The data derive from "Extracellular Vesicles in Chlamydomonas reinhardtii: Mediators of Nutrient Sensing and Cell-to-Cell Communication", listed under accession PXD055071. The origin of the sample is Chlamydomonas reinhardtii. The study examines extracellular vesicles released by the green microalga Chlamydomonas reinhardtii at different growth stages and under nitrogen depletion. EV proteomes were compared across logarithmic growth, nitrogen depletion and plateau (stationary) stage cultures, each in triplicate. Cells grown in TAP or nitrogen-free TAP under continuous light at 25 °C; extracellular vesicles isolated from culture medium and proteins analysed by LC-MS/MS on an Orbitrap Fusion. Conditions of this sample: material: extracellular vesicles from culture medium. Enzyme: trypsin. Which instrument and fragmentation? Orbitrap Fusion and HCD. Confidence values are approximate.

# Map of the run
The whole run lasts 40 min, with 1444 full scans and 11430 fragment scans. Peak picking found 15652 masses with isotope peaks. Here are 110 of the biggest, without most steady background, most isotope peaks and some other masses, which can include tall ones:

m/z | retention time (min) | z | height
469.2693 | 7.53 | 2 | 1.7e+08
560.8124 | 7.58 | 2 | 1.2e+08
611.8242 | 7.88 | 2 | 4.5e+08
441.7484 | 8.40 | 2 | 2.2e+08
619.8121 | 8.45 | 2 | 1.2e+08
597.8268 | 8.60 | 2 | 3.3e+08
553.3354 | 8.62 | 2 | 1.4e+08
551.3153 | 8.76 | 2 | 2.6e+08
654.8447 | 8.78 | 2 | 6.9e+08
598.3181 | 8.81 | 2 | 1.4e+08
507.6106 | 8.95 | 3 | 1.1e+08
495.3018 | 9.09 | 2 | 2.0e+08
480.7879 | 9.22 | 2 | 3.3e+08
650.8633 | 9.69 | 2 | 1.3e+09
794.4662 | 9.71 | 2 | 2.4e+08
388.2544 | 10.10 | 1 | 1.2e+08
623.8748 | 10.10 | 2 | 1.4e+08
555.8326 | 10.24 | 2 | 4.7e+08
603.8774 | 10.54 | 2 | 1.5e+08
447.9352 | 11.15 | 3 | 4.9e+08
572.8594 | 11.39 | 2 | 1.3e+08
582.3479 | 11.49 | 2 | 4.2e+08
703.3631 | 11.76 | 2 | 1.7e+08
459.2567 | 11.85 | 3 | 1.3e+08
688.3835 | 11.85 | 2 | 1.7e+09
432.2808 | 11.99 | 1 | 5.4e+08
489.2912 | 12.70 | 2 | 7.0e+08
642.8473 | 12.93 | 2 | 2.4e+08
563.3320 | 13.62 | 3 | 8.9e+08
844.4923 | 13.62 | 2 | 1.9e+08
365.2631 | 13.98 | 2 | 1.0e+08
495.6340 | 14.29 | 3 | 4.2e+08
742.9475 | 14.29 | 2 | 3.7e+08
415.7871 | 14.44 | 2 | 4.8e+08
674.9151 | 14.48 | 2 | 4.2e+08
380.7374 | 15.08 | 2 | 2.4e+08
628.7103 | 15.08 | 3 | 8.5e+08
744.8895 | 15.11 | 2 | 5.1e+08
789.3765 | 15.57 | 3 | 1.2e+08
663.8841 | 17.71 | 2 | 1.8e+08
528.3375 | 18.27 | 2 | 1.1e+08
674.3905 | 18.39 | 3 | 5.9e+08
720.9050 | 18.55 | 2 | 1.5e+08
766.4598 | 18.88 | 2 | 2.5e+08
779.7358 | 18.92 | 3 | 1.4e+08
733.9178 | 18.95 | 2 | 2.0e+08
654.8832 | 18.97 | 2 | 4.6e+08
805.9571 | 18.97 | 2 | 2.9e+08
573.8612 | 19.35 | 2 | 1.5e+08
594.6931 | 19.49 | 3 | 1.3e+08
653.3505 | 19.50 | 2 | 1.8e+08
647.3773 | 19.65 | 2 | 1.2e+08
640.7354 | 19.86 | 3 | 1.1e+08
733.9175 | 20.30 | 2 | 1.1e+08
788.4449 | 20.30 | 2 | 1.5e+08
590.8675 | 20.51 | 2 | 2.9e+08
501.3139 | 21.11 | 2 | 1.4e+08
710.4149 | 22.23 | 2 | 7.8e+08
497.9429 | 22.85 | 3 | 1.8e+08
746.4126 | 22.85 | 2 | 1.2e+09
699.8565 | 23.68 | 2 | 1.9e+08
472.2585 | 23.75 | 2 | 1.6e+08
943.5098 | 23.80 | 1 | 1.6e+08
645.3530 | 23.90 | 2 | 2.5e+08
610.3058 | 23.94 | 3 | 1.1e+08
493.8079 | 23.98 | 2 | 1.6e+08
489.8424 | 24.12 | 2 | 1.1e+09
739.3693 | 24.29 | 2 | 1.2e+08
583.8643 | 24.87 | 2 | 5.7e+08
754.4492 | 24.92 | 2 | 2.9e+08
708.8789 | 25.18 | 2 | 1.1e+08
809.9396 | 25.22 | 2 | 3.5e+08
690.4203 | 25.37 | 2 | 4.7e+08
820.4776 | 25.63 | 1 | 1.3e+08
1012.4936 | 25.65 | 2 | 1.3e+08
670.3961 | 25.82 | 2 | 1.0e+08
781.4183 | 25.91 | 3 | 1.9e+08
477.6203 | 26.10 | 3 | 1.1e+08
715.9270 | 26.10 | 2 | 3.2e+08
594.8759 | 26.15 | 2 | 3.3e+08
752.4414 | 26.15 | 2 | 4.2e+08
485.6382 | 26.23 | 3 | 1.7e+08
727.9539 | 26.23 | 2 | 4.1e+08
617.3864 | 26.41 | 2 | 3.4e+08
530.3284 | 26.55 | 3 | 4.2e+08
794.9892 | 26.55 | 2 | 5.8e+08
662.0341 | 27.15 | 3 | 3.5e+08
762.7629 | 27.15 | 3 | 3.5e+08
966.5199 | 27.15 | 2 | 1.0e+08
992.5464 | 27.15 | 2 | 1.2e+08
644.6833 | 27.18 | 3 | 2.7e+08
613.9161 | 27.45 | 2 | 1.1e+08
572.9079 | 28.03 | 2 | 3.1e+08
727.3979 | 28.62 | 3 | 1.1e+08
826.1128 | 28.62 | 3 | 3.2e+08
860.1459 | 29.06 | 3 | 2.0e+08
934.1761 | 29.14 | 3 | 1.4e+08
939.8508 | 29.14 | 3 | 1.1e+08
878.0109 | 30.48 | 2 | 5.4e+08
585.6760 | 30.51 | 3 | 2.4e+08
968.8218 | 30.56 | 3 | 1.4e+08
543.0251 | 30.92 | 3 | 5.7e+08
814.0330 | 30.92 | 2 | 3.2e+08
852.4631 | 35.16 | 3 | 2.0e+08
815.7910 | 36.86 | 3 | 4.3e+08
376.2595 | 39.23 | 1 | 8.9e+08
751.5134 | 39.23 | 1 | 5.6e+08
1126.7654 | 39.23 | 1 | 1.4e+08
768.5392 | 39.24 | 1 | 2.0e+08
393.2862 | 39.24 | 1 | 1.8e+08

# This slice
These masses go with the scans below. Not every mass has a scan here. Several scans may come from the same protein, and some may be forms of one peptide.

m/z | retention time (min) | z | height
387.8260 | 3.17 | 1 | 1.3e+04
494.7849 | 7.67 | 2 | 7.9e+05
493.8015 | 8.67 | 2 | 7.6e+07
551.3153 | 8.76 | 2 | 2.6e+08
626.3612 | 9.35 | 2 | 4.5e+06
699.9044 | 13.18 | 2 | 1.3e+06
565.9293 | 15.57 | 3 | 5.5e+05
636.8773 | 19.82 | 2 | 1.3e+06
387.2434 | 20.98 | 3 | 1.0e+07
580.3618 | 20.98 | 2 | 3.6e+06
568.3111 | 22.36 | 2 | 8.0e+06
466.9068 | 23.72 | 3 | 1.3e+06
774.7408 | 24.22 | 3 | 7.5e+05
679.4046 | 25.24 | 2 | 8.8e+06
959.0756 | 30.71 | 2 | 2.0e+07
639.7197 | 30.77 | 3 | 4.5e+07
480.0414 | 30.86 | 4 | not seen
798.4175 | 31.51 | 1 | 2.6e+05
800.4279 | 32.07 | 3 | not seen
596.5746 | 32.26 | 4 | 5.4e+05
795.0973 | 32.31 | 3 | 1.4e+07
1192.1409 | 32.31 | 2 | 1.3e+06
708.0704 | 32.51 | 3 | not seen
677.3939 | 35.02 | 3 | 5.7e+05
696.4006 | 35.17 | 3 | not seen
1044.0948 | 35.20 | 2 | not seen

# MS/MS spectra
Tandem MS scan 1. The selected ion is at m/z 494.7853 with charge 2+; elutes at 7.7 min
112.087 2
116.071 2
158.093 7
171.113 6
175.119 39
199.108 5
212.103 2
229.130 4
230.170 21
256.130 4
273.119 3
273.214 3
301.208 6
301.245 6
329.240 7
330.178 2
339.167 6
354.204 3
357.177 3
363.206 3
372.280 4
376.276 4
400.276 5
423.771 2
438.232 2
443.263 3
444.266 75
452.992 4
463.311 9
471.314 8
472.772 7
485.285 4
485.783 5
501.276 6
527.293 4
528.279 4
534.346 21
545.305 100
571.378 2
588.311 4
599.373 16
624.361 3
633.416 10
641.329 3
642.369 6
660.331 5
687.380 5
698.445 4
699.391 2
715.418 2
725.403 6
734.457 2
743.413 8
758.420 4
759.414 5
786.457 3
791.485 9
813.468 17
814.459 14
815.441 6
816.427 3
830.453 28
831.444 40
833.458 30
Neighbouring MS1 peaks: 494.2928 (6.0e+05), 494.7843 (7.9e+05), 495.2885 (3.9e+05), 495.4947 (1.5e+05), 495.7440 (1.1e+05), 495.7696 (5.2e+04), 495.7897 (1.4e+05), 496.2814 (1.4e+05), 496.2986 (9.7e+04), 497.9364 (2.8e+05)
Leading candidate: (+229.16)-VDPTTAR
Conf.: likely
Also possible: none
Source protein: Fibrocystin-L (CHLRE_10g436800v5, A0A2K3DA82), if the peptide is right
Marked peaks:
112.087 → immonium R-NH3
158.093 → y1-NH3
171.113 → internal PT-CO
175.119 → y1
199.108 → internal PT
229.130 → y2-NH3
230.170 → tag ion
301.245 → a1
329.240 → b1
330.178 → y3-NH3
444.266 → b2
485.783 → p-H2O++
527.293 → y5-H2O
528.279 → y5-NH3
545.305 → y5
624.361 → b4-H2O
642.369 → b4
660.331 → y6
715.418 → a5
725.403 → b5-H2O
743.413 → b5
786.457 → a6
814.459 → b6

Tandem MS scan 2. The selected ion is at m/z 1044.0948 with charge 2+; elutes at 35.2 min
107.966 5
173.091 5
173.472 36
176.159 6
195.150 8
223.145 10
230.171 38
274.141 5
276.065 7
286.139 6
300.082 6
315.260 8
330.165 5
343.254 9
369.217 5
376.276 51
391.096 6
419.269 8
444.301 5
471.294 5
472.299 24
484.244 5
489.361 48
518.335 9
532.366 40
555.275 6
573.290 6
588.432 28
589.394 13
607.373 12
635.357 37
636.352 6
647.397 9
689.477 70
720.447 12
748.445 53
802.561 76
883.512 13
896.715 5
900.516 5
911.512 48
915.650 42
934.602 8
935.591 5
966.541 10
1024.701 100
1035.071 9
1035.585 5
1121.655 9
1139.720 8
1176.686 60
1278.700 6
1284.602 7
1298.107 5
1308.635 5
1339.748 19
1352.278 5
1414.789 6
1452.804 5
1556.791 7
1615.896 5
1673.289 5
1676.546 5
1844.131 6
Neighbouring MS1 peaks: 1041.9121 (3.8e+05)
Leading candidate: (+229.16)-LEYLYPLYVD(+57.02)GVK(+229.16)
Conf.: toss-up
Also possible: none
Source protein: Polycystin cation channel PKD1/PKD2 domain-containing protein (CHLRE_17g715300v5, A0A2K3CPX6), if the peptide is right
Marked peaks:
230.171 → tag ion
315.260 → a1
343.254 → b1
376.276 → y1
444.301 → a2
472.299 → b2
532.366 → y3
607.373 → a3
635.357 → b3
720.447 → a4
748.445 → b4
883.512 → a5
911.512 → b5
966.541 → y6
1035.585 → p-NH3++
1121.655 → b7
1176.686 → y8
1339.748 → y9
1615.896 → y11

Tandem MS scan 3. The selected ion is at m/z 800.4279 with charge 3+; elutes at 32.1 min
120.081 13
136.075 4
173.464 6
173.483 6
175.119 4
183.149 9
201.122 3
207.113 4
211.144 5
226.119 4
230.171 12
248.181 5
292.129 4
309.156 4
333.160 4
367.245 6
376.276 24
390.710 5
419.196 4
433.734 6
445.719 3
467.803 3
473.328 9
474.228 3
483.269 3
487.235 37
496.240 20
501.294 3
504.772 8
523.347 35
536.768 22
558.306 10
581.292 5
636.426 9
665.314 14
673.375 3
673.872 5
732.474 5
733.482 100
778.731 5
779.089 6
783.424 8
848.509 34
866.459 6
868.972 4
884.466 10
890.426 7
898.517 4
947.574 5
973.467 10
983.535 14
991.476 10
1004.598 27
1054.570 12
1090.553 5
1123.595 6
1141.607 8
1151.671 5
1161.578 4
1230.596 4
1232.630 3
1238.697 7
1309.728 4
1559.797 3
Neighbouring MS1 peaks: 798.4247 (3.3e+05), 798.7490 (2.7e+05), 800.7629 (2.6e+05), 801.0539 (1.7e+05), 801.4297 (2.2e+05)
Leading candidate: unidentified

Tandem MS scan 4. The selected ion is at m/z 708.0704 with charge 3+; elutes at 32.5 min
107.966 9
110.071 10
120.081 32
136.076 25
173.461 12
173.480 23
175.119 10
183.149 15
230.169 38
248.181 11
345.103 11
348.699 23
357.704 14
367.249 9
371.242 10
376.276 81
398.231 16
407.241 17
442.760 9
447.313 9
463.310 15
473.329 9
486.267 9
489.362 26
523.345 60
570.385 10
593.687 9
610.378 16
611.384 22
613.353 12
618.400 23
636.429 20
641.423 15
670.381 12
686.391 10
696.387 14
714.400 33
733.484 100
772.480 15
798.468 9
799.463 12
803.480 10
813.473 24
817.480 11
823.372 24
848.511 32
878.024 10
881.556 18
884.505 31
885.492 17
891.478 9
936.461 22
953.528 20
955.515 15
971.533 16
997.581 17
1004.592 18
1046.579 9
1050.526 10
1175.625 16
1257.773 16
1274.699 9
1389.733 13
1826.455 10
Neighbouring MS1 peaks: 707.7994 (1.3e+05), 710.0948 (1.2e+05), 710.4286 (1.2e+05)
Leading candidate: (+229.16)-TGPQTVASFGVDPIFK(+229.16)
Conf.: near certain
Also possible: none
Source protein: Polycystin cation channel PKD1/PKD2 domain-containing protein (CHLRE_17g715300v5, A0A2K3CPX6)
Marked peaks:
120.081 → immonium F
230.169 → tag ion
367.249 → y4++
376.276 → y1
523.345 → y2
613.353 → b4
636.429 → y3
696.387 → b5-H2O
714.400 → b5
733.484 → y4
813.473 → b6
848.511 → y5
884.505 → b7
953.528 → b8-H2O
971.533 → b8
1004.592 → y7
1175.625 → b10
1274.699 → b11
1389.733 → b12

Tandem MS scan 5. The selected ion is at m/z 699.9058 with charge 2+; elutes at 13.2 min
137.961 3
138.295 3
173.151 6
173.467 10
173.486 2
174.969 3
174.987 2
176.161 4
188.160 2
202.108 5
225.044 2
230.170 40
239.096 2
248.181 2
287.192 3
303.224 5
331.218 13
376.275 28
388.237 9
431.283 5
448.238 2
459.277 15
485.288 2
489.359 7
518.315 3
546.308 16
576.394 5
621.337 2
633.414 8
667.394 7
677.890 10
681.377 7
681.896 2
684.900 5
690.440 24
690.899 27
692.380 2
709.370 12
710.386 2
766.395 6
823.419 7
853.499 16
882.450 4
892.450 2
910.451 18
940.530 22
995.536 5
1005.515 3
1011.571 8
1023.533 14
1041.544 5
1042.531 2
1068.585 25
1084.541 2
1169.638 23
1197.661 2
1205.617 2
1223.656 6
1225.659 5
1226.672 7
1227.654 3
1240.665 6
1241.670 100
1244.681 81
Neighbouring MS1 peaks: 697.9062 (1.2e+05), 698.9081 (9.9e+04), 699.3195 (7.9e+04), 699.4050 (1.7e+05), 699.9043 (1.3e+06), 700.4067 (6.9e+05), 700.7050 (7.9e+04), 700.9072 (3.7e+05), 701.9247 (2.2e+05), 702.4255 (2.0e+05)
Leading candidate: (+229.16)-TGASYGGSIK(+229.16)
Conf.: near certain
Also possible: none
Source protein: Fibrocystin-L (CHLRE_10g436800v5, A0A2K3DA82)
Marked peaks:
230.170 → tag ion
303.224 → a1
331.218 → b1
376.275 → y1
388.237 → b2
431.283 → a3
459.277 → b3
489.359 → y2
518.315 → a4
546.308 → b4
576.394 → y3
633.414 → y4
681.377 → a5
690.440 → y5
690.899 → p-H2O++
709.370 → b5
766.395 → b6
823.419 → b7
853.499 → y6
882.450 → a8
892.450 → b8-H2O
910.451 → b8
940.530 → y7
995.536 → a9
1005.515 → b9-H2O
1011.571 → y8
1023.533 → b9
1068.585 → y9

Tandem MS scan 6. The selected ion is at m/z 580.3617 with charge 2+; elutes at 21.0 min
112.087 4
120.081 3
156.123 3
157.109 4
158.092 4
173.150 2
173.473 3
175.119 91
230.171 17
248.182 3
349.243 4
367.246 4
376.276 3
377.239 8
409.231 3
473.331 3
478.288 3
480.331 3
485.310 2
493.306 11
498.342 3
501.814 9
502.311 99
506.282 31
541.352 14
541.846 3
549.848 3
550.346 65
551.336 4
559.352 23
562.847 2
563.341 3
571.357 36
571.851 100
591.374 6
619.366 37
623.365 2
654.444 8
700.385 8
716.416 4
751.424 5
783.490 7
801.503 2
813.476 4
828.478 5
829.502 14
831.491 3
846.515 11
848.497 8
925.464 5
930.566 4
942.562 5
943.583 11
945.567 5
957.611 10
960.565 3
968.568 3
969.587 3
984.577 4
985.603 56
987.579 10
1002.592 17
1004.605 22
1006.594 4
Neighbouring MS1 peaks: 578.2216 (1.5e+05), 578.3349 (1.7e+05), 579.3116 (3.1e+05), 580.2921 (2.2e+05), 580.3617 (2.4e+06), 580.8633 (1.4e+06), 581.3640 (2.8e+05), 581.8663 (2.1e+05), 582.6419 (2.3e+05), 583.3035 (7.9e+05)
Leading candidate: (+229.16)-FEIPIRR
Conf.: near certain
Also possible: none
Source protein: Polycystin cation channel PKD1/PKD2 domain-containing protein (CHLRE_17g715300v5, A0A2K3CPX6)
Marked peaks:
112.087 → immonium R-NH3
120.081 → immonium F
157.109 → y1-H2O
158.092 → y1-NH3
175.119 → y1
230.171 → tag ion
349.243 → a1
367.246 → internal PIR
377.239 → b1
478.288 → a2
480.331 → internal IPIR
493.306 → b6++
506.282 → b2
541.352 → y4
571.357 → p-H2O++
571.851 → p-NH3++
591.374 → a3
619.366 → b3
654.444 → y5
716.416 → b4
783.490 → y6
801.503 → a5
829.502 → b5
957.611 → a6
968.568 → b6-NH3
985.603 → b6

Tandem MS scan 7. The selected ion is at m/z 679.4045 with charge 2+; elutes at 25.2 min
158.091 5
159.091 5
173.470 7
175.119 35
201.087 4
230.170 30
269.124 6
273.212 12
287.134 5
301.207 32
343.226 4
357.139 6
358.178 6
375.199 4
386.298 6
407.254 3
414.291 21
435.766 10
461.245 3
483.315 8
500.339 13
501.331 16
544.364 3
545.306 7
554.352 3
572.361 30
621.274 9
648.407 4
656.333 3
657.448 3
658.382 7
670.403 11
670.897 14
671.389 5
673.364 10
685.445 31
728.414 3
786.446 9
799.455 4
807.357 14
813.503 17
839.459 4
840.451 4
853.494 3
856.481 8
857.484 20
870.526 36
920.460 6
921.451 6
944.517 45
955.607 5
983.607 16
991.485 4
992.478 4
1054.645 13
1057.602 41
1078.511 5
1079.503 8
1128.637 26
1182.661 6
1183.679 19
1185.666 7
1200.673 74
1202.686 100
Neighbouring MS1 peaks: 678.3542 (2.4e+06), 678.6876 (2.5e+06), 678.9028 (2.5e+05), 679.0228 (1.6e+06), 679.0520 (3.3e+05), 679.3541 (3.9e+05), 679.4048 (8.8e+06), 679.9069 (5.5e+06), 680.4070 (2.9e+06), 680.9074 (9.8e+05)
Leading candidate: (+229.16)-ALSAIQGLAER
Conf.: near certain
Also possible: none
Source protein: Polycystin cation channel PKD1/PKD2 domain-containing protein (CHLRE_17g715300v5, A0A2K3CPX6)
Marked peaks:
158.091 → y1-NH3
175.119 → y1
201.087 → internal AE
230.170 → tag ion
273.212 → a1
287.134 → y2-NH3
301.207 → b1
375.199 → y3
386.298 → a2
414.291 → b2
483.315 → b3-H2O
544.364 → a4
545.306 → y5
554.352 → b4-H2O
572.361 → b4
656.333 → y6-NH3
657.448 → a5
670.403 → p-H2O++
670.897 → p-NH3++
673.364 → y6
685.445 → b5
786.446 → y7
813.503 → b6
840.451 → y8-NH3
853.494 → b7-NH3
857.484 → y8
870.526 → b7
944.517 → y9
983.607 → b8
1054.645 → b9
1057.602 → y10
1183.679 → b10

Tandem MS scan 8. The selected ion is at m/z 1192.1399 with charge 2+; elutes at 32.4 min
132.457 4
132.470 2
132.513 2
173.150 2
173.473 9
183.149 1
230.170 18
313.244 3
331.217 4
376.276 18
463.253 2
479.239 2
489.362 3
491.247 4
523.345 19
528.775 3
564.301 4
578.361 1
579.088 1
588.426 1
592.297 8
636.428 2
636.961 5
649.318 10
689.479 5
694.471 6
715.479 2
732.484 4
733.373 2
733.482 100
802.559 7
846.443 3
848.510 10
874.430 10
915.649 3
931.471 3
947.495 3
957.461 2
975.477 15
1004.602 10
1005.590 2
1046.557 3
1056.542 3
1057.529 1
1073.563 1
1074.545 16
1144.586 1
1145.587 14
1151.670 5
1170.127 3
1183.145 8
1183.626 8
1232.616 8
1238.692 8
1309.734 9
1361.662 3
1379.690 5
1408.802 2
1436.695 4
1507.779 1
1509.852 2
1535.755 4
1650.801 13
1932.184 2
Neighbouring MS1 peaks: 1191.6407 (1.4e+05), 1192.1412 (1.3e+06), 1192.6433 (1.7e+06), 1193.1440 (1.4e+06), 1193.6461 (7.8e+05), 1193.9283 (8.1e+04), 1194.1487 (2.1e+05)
Compared with scan 4, the neutral mass is about 261.08 Da heavier. Recurring here: scan 4's y1, y2, y3, y4, y5 and y7. Moved by the same mass: scan 4's b4 to 874.430 (b6 here), b5 to 975.477 (b7 here), b6 to 1074.545 (b8 here), b7 to 1145.587 (b9 here), b8 to 1232.616 (b10 here).
Leading candidate: (+229.16)-TC(+57.02)TGPQTVASFGVDPIFK(+229.16)
Conf.: near certain
Also possible: none
Source protein: Polycystin cation channel PKD1/PKD2 domain-containing protein (CHLRE_17g715300v5, A0A2K3CPX6)
Marked peaks:
230.170 → tag ion
331.217 → b1
376.276 → y1
463.253 → a2
491.247 → b2
523.345 → y2
564.301 → a3
592.297 → b3
636.428 → y3
649.318 → b4
733.482 → y4
848.510 → y5
874.430 → b6
957.461 → b7-H2O
975.477 → b7
1004.602 → y7
1046.557 → a8
1056.542 → b8-H2O
1057.529 → b8-NH3
1074.545 → b8
1145.587 → b9
1151.670 → y8
1183.145 → p-H2O++
1183.626 → p-NH3++
1232.616 → b10
1238.692 → y9
1309.734 → y10
1361.662 → b11-H2O
1379.690 → b11
1408.802 → y11
1436.695 → b12
1509.852 → y12
1650.801 → b14

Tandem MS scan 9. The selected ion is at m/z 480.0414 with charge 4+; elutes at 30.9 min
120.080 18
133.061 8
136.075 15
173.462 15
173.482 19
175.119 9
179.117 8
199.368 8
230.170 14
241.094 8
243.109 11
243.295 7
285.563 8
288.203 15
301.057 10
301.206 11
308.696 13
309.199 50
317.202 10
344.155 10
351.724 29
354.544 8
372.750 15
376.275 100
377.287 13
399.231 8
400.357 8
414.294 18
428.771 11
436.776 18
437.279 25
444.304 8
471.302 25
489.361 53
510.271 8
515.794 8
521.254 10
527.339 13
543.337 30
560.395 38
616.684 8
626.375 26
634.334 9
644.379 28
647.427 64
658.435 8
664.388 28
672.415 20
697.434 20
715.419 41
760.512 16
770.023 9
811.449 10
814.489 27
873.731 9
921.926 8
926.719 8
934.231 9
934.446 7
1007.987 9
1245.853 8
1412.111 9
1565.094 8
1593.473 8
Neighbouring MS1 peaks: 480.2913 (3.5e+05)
Leading candidate: (+229.16)-ALETAVTNQLSAIK(+229.16)
Conf.: near certain
Also possible: none
Source protein: Polycystin cation channel PKD1/PKD2 domain-containing protein (CHLRE_17g715300v5, A0A2K3CPX6)
Marked peaks:
230.170 → tag ion
243.109 → internal NQ
301.206 → b1
344.155 → internal TNQ
376.275 → y1
414.294 → b2
489.361 → y2
543.337 → b3
560.395 → y3
626.375 → b4-H2O
644.379 → b4
647.427 → y4
715.419 → b5
760.512 → y5
814.489 → b6

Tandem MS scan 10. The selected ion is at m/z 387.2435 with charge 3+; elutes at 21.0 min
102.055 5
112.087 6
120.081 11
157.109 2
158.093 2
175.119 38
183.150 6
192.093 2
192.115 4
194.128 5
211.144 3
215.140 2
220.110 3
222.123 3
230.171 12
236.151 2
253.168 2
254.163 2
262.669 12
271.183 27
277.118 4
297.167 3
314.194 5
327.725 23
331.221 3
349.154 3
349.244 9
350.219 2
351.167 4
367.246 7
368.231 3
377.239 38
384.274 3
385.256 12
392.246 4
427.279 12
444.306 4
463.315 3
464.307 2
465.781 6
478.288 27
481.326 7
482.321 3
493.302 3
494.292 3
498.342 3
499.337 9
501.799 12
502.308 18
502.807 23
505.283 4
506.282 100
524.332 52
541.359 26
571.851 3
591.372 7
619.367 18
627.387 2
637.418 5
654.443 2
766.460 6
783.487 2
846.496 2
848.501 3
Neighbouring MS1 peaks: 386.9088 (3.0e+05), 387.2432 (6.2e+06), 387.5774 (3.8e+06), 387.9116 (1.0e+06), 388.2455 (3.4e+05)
The same neutral mass as scan 6, in a different charge state and at about the same time. The peaks in common include scan 6's b1, b2, b3, b6++, y1, y4, y5 and y6.
Leading candidate: (+229.16)-FEIPIRR
Conf.: near certain
Also possible: none
Source protein: Polycystin cation channel PKD1/PKD2 domain-containing protein (CHLRE_17g715300v5, A0A2K3CPX6)
Marked peaks:
102.055 → immonium E
112.087 → immonium R-NH3
120.081 → immonium F
157.109 → y1-H2O
158.093 → y1-NH3
175.119 → y1
183.150 → internal IP-CO
211.144 → internal IP
230.171 → tag ion
262.669 → y4-NH3++
271.183 → y4++
314.194 → y2-NH3
327.725 → y5++
331.221 → y2
349.244 → a1
367.246 → internal PIR
377.239 → b1
392.246 → y6++
427.279 → y3-NH3
444.306 → y3
478.288 → a2
493.302 → b6++
506.282 → b2
524.332 → y4-NH3
541.359 → y4
591.372 → a3
619.367 → b3
637.418 → y5-NH3
654.443 → y5
766.460 → y6-NH3
783.487 → y6

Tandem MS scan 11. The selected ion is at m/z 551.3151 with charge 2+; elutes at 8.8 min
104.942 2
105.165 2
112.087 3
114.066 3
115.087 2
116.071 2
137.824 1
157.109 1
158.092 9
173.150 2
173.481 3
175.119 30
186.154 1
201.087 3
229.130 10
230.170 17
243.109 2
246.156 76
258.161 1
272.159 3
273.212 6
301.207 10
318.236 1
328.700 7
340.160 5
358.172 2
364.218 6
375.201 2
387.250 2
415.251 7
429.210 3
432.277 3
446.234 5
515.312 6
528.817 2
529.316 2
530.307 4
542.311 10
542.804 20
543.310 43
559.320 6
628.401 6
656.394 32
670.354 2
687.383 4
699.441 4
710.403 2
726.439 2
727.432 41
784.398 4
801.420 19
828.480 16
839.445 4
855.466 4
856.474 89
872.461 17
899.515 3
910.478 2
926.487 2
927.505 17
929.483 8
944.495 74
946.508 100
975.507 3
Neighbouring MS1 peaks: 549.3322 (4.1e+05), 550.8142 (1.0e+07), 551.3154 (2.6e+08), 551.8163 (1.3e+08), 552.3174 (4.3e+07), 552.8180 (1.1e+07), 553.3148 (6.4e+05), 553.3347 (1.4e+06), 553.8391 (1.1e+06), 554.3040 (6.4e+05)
Leading candidate: (+229.16)-ANQLAEAR
Conf.: near certain
Also possible: none
Source protein: Polycystin cation channel PKD1/PKD2 domain-containing protein (CHLRE_17g715300v5, A0A2K3CPX6)
Marked peaks:
112.087 → immonium R-NH3
157.109 → y1-H2O
158.092 → y1-NH3
175.119 → y1
201.087 → internal AE
229.130 → y2-NH3
230.170 → tag ion
243.109 → internal NQ
246.156 → y2
273.212 → a1
301.207 → b1
358.172 → y3-NH3
375.201 → y3
415.251 → b2
429.210 → y4-NH3
446.234 → y4
515.312 → a3
542.311 → p-H2O++
542.804 → p-NH3++
543.310 → b3
559.320 → y5
628.401 → a4
656.394 → b4
670.354 → y6-NH3
687.383 → y6
710.403 → b5-NH3
727.432 → b5
784.398 → y7-NH3
801.420 → y7
828.480 → a6
839.445 → b6-NH3
856.474 → b6
899.515 → a7
910.478 → b7-NH3
927.505 → b7

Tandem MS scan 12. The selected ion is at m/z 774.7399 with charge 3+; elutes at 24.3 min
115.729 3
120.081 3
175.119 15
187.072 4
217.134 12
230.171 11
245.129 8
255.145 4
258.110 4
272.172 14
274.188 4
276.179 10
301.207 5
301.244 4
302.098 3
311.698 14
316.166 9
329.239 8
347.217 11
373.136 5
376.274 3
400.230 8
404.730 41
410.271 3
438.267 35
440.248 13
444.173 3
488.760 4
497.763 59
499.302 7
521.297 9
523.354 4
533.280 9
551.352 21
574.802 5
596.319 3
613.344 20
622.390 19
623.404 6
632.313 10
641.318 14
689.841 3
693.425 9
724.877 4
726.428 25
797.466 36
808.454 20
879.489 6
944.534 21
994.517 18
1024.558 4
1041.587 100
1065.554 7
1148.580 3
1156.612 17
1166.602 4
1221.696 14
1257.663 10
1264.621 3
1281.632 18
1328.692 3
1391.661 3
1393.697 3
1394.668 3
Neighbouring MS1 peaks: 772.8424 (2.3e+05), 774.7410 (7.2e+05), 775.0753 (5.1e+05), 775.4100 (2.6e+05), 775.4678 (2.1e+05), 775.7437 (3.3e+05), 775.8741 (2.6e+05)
Leading candidate: (+229.16)-AHIAADADATDPFALNVQPR
Conf.: near certain
Also possible: none
Source protein: Fibrocystin-L (CHLRE_10g436800v5, A0A2K3DA82)
Marked peaks:
120.081 → immonium F
175.119 → y1
187.072 → internal AD
217.134 → internal PF-CO
230.171 → tag ion
245.129 → internal PF
255.145 → y2-NH3
258.110 → internal AAD
272.172 → y2
276.179 → b3++
301.207 → b1
302.098 → internal DAD
311.698 → b4++
316.166 → internal PFA
347.217 → b5++
373.136 → internal ADAD
400.230 → y3
404.730 → b6++
410.271 → a2
438.267 → b2
440.248 → b7++
488.760 → b8-H2O++
497.763 → b8++
499.302 → y4
521.297 → y9++
523.354 → a3
533.280 → b9++
551.352 → b3
574.802 → b10-H2O++
596.319 → y5-NH3
613.344 → y5
622.390 → b4
632.313 → b11-H2O++
641.318 → b11++
689.841 → b12++
693.425 → b5
726.428 → y6
797.466 → y7
808.454 → b6
879.489 → b7
944.534 → y8
994.517 → b8
1024.558 → y9-NH3
1041.587 → y9
1065.554 → b9
1156.612 → y10
1166.602 → b10
1257.663 → y11
1281.632 → b11
1328.692 → y12

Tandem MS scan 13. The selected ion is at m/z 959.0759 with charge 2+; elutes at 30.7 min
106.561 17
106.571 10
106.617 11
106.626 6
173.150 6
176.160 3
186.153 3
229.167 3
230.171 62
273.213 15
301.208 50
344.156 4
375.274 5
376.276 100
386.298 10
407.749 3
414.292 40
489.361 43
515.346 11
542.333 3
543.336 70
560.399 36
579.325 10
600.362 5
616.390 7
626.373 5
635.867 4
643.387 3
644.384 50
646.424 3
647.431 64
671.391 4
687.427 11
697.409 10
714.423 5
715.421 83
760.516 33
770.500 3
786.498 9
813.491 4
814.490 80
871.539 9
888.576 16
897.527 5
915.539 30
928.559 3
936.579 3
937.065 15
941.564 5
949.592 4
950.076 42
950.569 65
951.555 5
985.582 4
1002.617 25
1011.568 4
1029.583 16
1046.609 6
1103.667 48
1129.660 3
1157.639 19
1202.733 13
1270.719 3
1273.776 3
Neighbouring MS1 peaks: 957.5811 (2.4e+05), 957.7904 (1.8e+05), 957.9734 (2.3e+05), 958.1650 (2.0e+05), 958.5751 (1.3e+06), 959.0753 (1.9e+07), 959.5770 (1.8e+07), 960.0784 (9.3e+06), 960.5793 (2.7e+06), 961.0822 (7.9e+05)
Same neutral mass as scan 9, in a different charge state and at about the same time. Shared peaks include scan 9's b4, b5, b6, y1, y2, y3, y4 and y5.
Leading candidate: (+229.16)-ALETAVTNQLSAIK(+229.16)
Conf.: near certain
Also possible: none
Source protein: Polycystin cation channel PKD1/PKD2 domain-containing protein (CHLRE_17g715300v5, A0A2K3CPX6)
Marked peaks:
230.171 → tag ion
273.213 → a1
301.208 → b1
344.156 → internal TNQ
376.276 → y1
386.298 → a2
414.292 → b2
489.361 → y2
515.346 → a3
543.336 → b3
560.399 → y3
616.390 → a4
626.373 → b4-H2O
644.384 → b4
647.431 → y4
687.427 → a5
697.409 → b5-H2O
715.421 → b5
760.516 → y5
786.498 → a6
814.490 → b6
888.576 → y6
897.527 → b7-H2O
915.539 → b7
950.076 → p-H2O++
950.569 → p-NH3++
1002.617 → y7
1011.568 → b8-H2O
1029.583 → b8
1103.667 → y8
1157.639 → b9
1202.733 → y9
1270.719 → b10
1273.776 → y10

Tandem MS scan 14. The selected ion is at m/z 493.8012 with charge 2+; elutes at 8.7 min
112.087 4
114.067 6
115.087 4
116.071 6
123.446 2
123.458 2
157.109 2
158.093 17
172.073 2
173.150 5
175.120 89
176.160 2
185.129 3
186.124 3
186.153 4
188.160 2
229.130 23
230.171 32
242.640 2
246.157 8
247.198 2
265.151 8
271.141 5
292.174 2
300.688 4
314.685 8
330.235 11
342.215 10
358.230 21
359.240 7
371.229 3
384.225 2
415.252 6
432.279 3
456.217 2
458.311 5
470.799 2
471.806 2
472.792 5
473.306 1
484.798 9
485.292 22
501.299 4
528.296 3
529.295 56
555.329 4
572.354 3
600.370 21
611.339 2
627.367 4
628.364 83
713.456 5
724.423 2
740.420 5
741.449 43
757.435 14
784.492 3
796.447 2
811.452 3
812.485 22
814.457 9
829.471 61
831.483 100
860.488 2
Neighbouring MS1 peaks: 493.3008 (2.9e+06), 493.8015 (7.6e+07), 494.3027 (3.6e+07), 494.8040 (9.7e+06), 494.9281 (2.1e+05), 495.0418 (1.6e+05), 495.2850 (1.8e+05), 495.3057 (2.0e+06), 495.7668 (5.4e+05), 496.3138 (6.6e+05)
Leading candidate: (+229.16)-QGNVLAR
Conf.: near certain
Also possible: none
Source protein: Polycystin cation channel PKD1/PKD2 domain-containing protein (CHLRE_17g715300v5, A0A2K3CPX6)
Marked peaks:
112.087 → immonium R-NH3
157.109 → y1-H2O
158.093 → y1-NH3
172.073 → internal GN
175.120 → y1
185.129 → internal LA
229.130 → y2-NH3
230.171 → tag ion
246.157 → y2
271.141 → internal GNV
330.235 → a1
342.215 → y3-NH3
358.230 → b1
359.240 → y3
384.225 → internal GNVL
415.252 → b2
458.311 → y4
484.798 → p-H2O++
485.292 → p-NH3++
501.299 → a3
529.295 → b3
555.329 → y5-NH3
572.354 → y5
600.370 → a4
611.339 → b4-NH3
628.364 → b4
713.456 → a5
724.423 → b5-NH3
741.449 → b5
784.492 → a6
812.485 → b6

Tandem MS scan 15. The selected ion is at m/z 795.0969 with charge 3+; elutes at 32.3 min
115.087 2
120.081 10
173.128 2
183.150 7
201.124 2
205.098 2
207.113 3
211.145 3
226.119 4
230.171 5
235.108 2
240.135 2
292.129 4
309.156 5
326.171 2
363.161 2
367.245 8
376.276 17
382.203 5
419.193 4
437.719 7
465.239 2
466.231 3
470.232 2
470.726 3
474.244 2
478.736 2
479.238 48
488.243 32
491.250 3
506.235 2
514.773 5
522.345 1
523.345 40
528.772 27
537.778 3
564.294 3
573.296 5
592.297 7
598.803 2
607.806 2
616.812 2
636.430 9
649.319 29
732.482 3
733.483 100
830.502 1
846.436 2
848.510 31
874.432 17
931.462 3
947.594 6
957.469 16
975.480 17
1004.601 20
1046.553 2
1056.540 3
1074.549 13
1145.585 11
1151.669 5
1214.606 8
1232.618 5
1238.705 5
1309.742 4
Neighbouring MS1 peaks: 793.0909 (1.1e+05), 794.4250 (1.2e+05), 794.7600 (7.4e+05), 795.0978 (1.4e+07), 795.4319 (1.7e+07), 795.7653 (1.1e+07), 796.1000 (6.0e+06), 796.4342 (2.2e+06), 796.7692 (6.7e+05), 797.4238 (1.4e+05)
Same neutral mass as scan 8, in a different charge state and at about the same time. Shared peaks include that scan's y2, y3, y4, y5, y7, y8, y9 and y10.
Leading candidate: (+229.16)-TC(+57.02)TGPQTVASFGVDPIFK(+229.16)
Conf.: near certain
Also possible: none
Source protein: Polycystin cation channel PKD1/PKD2 domain-containing protein (CHLRE_17g715300v5, A0A2K3CPX6)
Marked peaks:
120.081 → immonium F
173.128 → internal TV-CO
183.150 → internal PI-CO
201.124 → internal TV
205.098 → internal FG
207.113 → internal SF-CO
211.145 → internal PI
226.119 → internal PQ
230.171 → tag ion
235.108 → internal SF
292.129 → internal SFG
326.171 → internal DPI
367.245 → y4++
376.276 → y1
419.193 → internal FGVD
491.250 → b2
523.345 → y2
592.297 → b3
636.430 → y3
649.319 → b4
733.483 → y4
830.502 → y5-H2O
846.436 → a6
848.510 → y5
874.432 → b6
957.469 → b7-H2O
975.480 → b7
1004.601 → y7
1046.553 → a8
1056.540 → b8-H2O
1074.549 → b8
1145.585 → b9
1151.669 → y8
1214.606 → b10-H2O
1232.618 → b10
1238.705 → y9
1309.742 → y10

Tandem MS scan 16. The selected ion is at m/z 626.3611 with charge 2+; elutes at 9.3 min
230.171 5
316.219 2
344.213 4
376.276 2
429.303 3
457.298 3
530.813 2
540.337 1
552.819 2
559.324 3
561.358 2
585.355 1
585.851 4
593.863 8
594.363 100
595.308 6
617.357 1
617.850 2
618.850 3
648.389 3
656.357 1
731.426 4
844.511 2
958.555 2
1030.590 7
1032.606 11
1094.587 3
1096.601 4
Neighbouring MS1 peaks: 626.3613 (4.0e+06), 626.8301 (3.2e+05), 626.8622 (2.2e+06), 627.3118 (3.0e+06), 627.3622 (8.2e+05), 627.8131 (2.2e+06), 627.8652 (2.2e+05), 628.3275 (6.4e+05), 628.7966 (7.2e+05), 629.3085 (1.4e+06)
Leading candidate: (+229.16)-NLM(+15.99)SGQK(+229.16)
Conf.: very likely
Also possible: none
Source protein: Polycystin cation channel PKD1/PKD2 domain-containing protein (CHLRE_17g715300v5, A0A2K3CPX6)
Marked peaks:
230.171 → tag ion
316.219 → a1
344.213 → b1
376.276 → y1
429.303 → a2
457.298 → b2
540.337 → b3-CH4SO
561.358 → y3
594.363 → p-CH4SO++
617.357 → p-H2O++
617.850 → p-NH3++
648.389 → y4
731.426 → y5-CH4SO
844.511 → y6-CH4SO

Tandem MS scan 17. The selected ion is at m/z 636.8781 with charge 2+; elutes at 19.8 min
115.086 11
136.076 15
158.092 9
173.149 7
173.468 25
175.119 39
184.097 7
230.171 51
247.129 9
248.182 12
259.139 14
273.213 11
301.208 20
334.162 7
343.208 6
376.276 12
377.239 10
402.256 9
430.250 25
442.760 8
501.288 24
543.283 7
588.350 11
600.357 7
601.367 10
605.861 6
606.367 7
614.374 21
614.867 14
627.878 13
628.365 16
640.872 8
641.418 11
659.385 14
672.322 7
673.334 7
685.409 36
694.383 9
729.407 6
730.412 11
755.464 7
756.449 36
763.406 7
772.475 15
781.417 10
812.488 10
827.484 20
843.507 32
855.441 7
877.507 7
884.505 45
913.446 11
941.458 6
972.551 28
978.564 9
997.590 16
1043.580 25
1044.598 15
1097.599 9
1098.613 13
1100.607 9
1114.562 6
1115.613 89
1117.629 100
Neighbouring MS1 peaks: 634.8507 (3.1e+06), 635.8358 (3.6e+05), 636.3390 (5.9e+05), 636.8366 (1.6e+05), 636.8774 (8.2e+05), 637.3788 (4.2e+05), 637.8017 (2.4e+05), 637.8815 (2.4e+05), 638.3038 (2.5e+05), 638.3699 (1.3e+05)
Leading candidate: (+229.16)-AEALAAAGLTR
Conf.: near certain
Also possible: none
Source protein: Uncharacterized protein (CHLRE_17g742000v5, A0A2K3CRU7)
Marked peaks:
158.092 → y1-NH3
175.119 → y1
230.171 → tag ion
259.139 → y2-NH3
273.213 → a1
301.208 → b1
402.256 → a2
430.250 → b2
501.288 → b3
588.350 → y6
614.374 → b4
627.878 → p-H2O++
628.365 → p-NH3++
659.385 → y7
685.409 → b5
756.449 → b6
772.475 → y8
827.484 → b7
843.507 → y9
884.505 → b8
972.551 → y10
997.590 → b9

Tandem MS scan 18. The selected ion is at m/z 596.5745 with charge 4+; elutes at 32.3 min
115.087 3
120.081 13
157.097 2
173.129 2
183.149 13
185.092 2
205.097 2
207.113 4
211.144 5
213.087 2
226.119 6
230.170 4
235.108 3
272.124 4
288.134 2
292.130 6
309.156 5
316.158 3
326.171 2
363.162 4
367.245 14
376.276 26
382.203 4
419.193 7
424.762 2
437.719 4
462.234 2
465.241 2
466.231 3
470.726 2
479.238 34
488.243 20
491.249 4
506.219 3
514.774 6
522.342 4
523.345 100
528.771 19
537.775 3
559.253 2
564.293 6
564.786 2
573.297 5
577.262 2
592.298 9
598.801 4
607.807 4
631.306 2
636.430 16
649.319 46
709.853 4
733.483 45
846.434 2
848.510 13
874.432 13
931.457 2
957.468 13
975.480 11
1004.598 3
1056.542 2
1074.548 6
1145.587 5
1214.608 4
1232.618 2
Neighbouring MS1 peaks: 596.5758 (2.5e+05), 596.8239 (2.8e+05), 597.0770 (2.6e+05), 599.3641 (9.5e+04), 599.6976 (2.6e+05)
Same neutral mass as scan 15, in a different charge state and at about the same time. Shared peaks include that scan's b10, y1, y2, y3, y4, y4++, y5 and y7.
Leading candidate: (+229.16)-TC(+57.02)TGPQTVASFGVDPIFK(+229.16)
Conf.: near certain
Also possible: none
Source protein: Polycystin cation channel PKD1/PKD2 domain-containing protein (CHLRE_17g715300v5, A0A2K3CPX6)
Marked peaks:
120.081 → immonium F
157.097 → internal GV
183.149 → internal PI-CO
185.092 → internal DP-CO
205.097 → internal FG
207.113 → internal SF-CO
211.144 → internal PI
213.087 → internal DP
226.119 → internal PQ
230.170 → tag ion
235.108 → internal SF
272.124 → internal GVD
292.130 → internal SFG
326.171 → internal DPI
367.245 → y4++
376.276 → y1
419.193 → internal FGVD
424.762 → y5++
491.249 → b2
523.345 → y2
592.298 → b3
631.306 → b4-H2O
636.430 → y3
649.319 → b4
733.483 → y4
846.434 → a6
848.510 → y5
874.432 → b6
957.468 → b7-H2O
975.480 → b7
1004.598 → y7
1056.542 → b8-H2O
1074.548 → b8
1145.587 → b9
1214.608 → b10-H2O
1232.618 → b10

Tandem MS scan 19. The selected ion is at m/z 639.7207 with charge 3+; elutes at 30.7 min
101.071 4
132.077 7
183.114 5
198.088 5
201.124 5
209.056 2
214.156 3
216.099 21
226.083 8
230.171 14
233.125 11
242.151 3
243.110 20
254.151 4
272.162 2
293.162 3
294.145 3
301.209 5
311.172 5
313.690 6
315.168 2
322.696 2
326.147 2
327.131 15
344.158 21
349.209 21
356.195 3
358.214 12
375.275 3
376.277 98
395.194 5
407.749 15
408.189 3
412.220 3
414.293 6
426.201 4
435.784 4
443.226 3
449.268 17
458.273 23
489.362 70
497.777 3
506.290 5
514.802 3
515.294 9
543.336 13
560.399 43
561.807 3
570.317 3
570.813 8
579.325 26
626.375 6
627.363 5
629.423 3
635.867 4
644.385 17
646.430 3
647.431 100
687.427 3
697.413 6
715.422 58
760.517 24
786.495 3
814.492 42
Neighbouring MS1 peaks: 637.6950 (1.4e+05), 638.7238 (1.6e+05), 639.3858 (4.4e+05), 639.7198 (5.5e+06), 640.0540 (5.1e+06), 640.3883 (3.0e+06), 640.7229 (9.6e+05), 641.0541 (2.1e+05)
The same neutral mass as scan 13, at another charge and at about the same time. The peaks in common include that scan's b4, b5, b6, y1, y2, y3, y4 and y5.
Leading candidate: (+229.16)-ALETAVTNQLSAIK(+229.16)
Conf.: near certain
Also possible: none
Source protein: Polycystin cation channel PKD1/PKD2 domain-containing protein (CHLRE_17g715300v5, A0A2K3CPX6)
Marked peaks:
101.071 → immonium Q
183.114 → internal VT-H2O
198.088 → internal TN-H2O
201.124 → internal VT
214.156 → internal QL-CO
216.099 → internal TN
230.171 → tag ion
242.151 → internal QL
243.110 → internal NQ
254.151 → internal TAV-H2O
272.162 → internal TAV
301.209 → b1
315.168 → internal VTN
326.147 → internal TNQ-H2O
344.158 → internal TNQ
356.195 → internal NQL
376.277 → y1
414.293 → b2
435.784 → y6-H2O++
443.226 → internal VTNQ
489.362 → y2
543.336 → b3
560.399 → y3
626.375 → b4-H2O
629.423 → y4-H2O
644.385 → b4
647.431 → y4
687.427 → a5
697.413 → b5-H2O
715.422 → b5
760.517 → y5
786.495 → a6
814.492 → b6

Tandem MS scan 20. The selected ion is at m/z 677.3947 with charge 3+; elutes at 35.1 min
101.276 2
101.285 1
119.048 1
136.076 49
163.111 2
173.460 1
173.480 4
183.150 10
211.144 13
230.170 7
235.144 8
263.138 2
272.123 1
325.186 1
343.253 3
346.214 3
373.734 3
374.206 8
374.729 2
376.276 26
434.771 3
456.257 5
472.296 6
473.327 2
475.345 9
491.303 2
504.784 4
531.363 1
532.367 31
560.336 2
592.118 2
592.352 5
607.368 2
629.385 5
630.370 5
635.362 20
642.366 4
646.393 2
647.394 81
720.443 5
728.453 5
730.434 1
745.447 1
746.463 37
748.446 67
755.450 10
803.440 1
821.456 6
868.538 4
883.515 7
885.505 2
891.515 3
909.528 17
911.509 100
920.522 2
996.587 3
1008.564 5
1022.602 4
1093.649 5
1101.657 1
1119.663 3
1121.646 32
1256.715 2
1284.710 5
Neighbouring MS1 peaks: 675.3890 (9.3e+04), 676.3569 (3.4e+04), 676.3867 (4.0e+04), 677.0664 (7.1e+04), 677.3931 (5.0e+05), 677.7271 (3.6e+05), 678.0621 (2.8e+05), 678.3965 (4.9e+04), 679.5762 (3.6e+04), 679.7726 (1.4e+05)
Leading candidate: (+229.16)-LEYLYPLYVDGVK(+229.16)
Conf.: near certain
Also possible: none
Source protein: Polycystin cation channel PKD1/PKD2 domain-containing protein (CHLRE_17g715300v5, A0A2K3CPX6)
Marked peaks:
136.076 → immonium Y
183.150 → internal PL-CO
211.144 → internal PL
230.170 → tag ion
235.144 → internal YV-CO
263.138 → internal YV
272.123 → internal VDG
343.253 → b1
373.734 → y5++
374.206 → internal LYP
376.276 → y1
472.296 → b2
475.345 → y2
532.367 → y3
560.336 → y8++
607.368 → a3
629.385 → y4-H2O
630.370 → y4-NH3
635.362 → b3
647.394 → y4
728.453 → y5-H2O
730.434 → b4-H2O
746.463 → y5
748.446 → b4
883.515 → a5
891.515 → y6-H2O
909.528 → y6
911.509 → b5
1008.564 → b6
1022.602 → y7
1093.649 → a7
1101.657 → y8-H2O
1119.663 → y8
1121.646 → b7
1256.715 → a8
1284.710 → b8

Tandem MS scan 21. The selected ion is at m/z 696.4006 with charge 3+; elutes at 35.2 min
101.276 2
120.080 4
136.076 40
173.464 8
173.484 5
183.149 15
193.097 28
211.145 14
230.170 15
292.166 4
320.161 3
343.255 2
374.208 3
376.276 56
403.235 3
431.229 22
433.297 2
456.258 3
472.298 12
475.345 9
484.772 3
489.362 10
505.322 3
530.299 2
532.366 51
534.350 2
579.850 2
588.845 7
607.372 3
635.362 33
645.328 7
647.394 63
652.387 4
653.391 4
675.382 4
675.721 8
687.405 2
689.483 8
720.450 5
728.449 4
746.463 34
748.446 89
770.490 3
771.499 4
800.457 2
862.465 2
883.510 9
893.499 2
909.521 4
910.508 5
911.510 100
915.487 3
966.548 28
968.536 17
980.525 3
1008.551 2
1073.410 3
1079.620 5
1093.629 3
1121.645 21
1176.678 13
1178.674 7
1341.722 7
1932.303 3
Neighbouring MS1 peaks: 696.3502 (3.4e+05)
Leading candidate: none found

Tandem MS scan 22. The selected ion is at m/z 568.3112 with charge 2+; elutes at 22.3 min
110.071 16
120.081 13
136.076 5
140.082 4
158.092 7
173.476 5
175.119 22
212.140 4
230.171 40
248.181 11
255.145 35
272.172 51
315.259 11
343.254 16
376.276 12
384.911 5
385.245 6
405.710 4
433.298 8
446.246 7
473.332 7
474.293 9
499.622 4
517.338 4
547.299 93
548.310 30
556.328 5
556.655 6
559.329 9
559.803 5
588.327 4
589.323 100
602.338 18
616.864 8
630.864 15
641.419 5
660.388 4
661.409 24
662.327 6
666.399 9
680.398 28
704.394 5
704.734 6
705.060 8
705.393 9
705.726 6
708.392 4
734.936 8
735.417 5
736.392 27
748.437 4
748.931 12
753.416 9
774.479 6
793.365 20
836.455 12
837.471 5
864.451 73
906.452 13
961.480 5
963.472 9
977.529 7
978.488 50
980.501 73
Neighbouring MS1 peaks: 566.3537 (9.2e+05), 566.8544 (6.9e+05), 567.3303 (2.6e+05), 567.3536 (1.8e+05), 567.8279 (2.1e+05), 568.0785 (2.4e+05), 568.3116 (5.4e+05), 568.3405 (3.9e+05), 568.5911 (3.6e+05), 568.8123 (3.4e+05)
Leading candidate: (+229.16)-LMDFQPR
Conf.: near certain
Also possible: none
Source protein: Polycystin cation channel PKD1/PKD2 domain-containing protein (CHLRE_17g715300v5, A0A2K3CPX6)
Marked peaks:
120.081 → immonium F
158.092 → y1-NH3
175.119 → y1
230.171 → tag ion
255.145 → y2-NH3
272.172 → y2
315.259 → a1
343.254 → b1
474.293 → b2
547.299 → y4
559.803 → p-NH3++
589.323 → b3
662.327 → y5
708.392 → a4
736.392 → b4
793.365 → y6
836.455 → a5
864.451 → b5

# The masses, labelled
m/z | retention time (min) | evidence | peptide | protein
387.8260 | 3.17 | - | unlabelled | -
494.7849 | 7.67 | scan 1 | (+229.16)-VDPTTAR (uncertain) | Fibrocystin-L (A0A2K3DA82), if the peptide is right
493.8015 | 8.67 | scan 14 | (+229.16)-QGNVLAR | Polycystin cation channel PKD1/PKD2 domain-containing protein (A0A2K3CPX6)
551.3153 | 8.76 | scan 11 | (+229.16)-ANQLAEAR | Polycystin cation channel PKD1/PKD2 domain-containing protein (A0A2K3CPX6)
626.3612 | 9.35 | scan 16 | (+229.16)-NLM(+15.99)SGQK(+229.16) | Polycystin cation channel PKD1/PKD2 domain-containing protein (A0A2K3CPX6)
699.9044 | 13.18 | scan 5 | (+229.16)-TGASYGGSIK(+229.16) | Fibrocystin-L (A0A2K3DA82)
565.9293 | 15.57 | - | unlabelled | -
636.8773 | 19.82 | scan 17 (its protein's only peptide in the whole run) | (+229.16)-AEALAAAGLTR | Uncharacterized protein (A0A2K3CRU7) (rests on one peptide)
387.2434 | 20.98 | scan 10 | (+229.16)-FEIPIRR | Polycystin cation channel PKD1/PKD2 domain-containing protein (A0A2K3CPX6)
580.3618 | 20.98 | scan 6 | (+229.16)-FEIPIRR | Polycystin cation channel PKD1/PKD2 domain-containing protein (A0A2K3CPX6)
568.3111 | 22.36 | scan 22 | (+229.16)-LMDFQPR | Polycystin cation channel PKD1/PKD2 domain-containing protein (A0A2K3CPX6)
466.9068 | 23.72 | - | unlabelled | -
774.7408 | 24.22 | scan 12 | (+229.16)-AHIAADADATDPFALNVQPR | Fibrocystin-L (A0A2K3DA82)
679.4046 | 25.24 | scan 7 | (+229.16)-ALSAIQGLAER | Polycystin cation channel PKD1/PKD2 domain-containing protein (A0A2K3CPX6)
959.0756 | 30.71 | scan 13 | (+229.16)-ALETAVTNQLSAIK(+229.16) | Polycystin cation channel PKD1/PKD2 domain-containing protein (A0A2K3CPX6)
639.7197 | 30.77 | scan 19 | (+229.16)-ALETAVTNQLSAIK(+229.16) | Polycystin cation channel PKD1/PKD2 domain-containing protein (A0A2K3CPX6)
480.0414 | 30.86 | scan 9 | (+229.16)-ALETAVTNQLSAIK(+229.16) | Polycystin cation channel PKD1/PKD2 domain-containing protein (A0A2K3CPX6)
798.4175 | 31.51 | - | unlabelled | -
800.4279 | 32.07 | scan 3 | unlabelled | -
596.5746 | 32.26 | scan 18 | (+229.16)-TC(+57.02)TGPQTVASFGVDPIFK(+229.16) | Polycystin cation channel PKD1/PKD2 domain-containing protein (A0A2K3CPX6)
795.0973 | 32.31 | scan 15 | (+229.16)-TC(+57.02)TGPQTVASFGVDPIFK(+229.16) | Polycystin cation channel PKD1/PKD2 domain-containing protein (A0A2K3CPX6)
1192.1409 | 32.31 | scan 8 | (+229.16)-TC(+57.02)TGPQTVASFGVDPIFK(+229.16) | Polycystin cation channel PKD1/PKD2 domain-containing protein (A0A2K3CPX6)
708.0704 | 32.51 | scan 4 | (+229.16)-TGPQTVASFGVDPIFK(+229.16) | Polycystin cation channel PKD1/PKD2 domain-containing protein (A0A2K3CPX6)
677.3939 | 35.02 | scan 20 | (+229.16)-LEYLYPLYVDGVK(+229.16) | Polycystin cation channel PKD1/PKD2 domain-containing protein (A0A2K3CPX6)
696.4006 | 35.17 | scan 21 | unlabelled | -
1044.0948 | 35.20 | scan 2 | (+229.16)-LEYLYPLYVD(+57.02)GVK(+229.16) (only a guess) | Polycystin cation channel PKD1/PKD2 domain-containing protein (A0A2K3CPX6), if the peptide is right

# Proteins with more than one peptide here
- Scans 4, 6, 7, 8, 9, 10, 11, 13, 14, 15, 16, 18, 19, 20 and 22: 10 peptides of Polycystin cation channel PKD1/PKD2 domain-containing protein (CHLRE_17g715300v5, A0A2K3CPX6). These scans cover residues 507-519, 808-815, 863-873, 880-893, 992-1009, 1234-1240, 1300-1306, 1514-1520 and 1619-1625 of its 1644 residues. Scan 2 may belong here too.
- Scans 5 and 12: 2 peptides of Fibrocystin-L (CHLRE_10g436800v5, A0A2K3DA82). These scans cover residues 857-866 and 1356-1375 of its 5102 residues. Scan 1 may belong here too.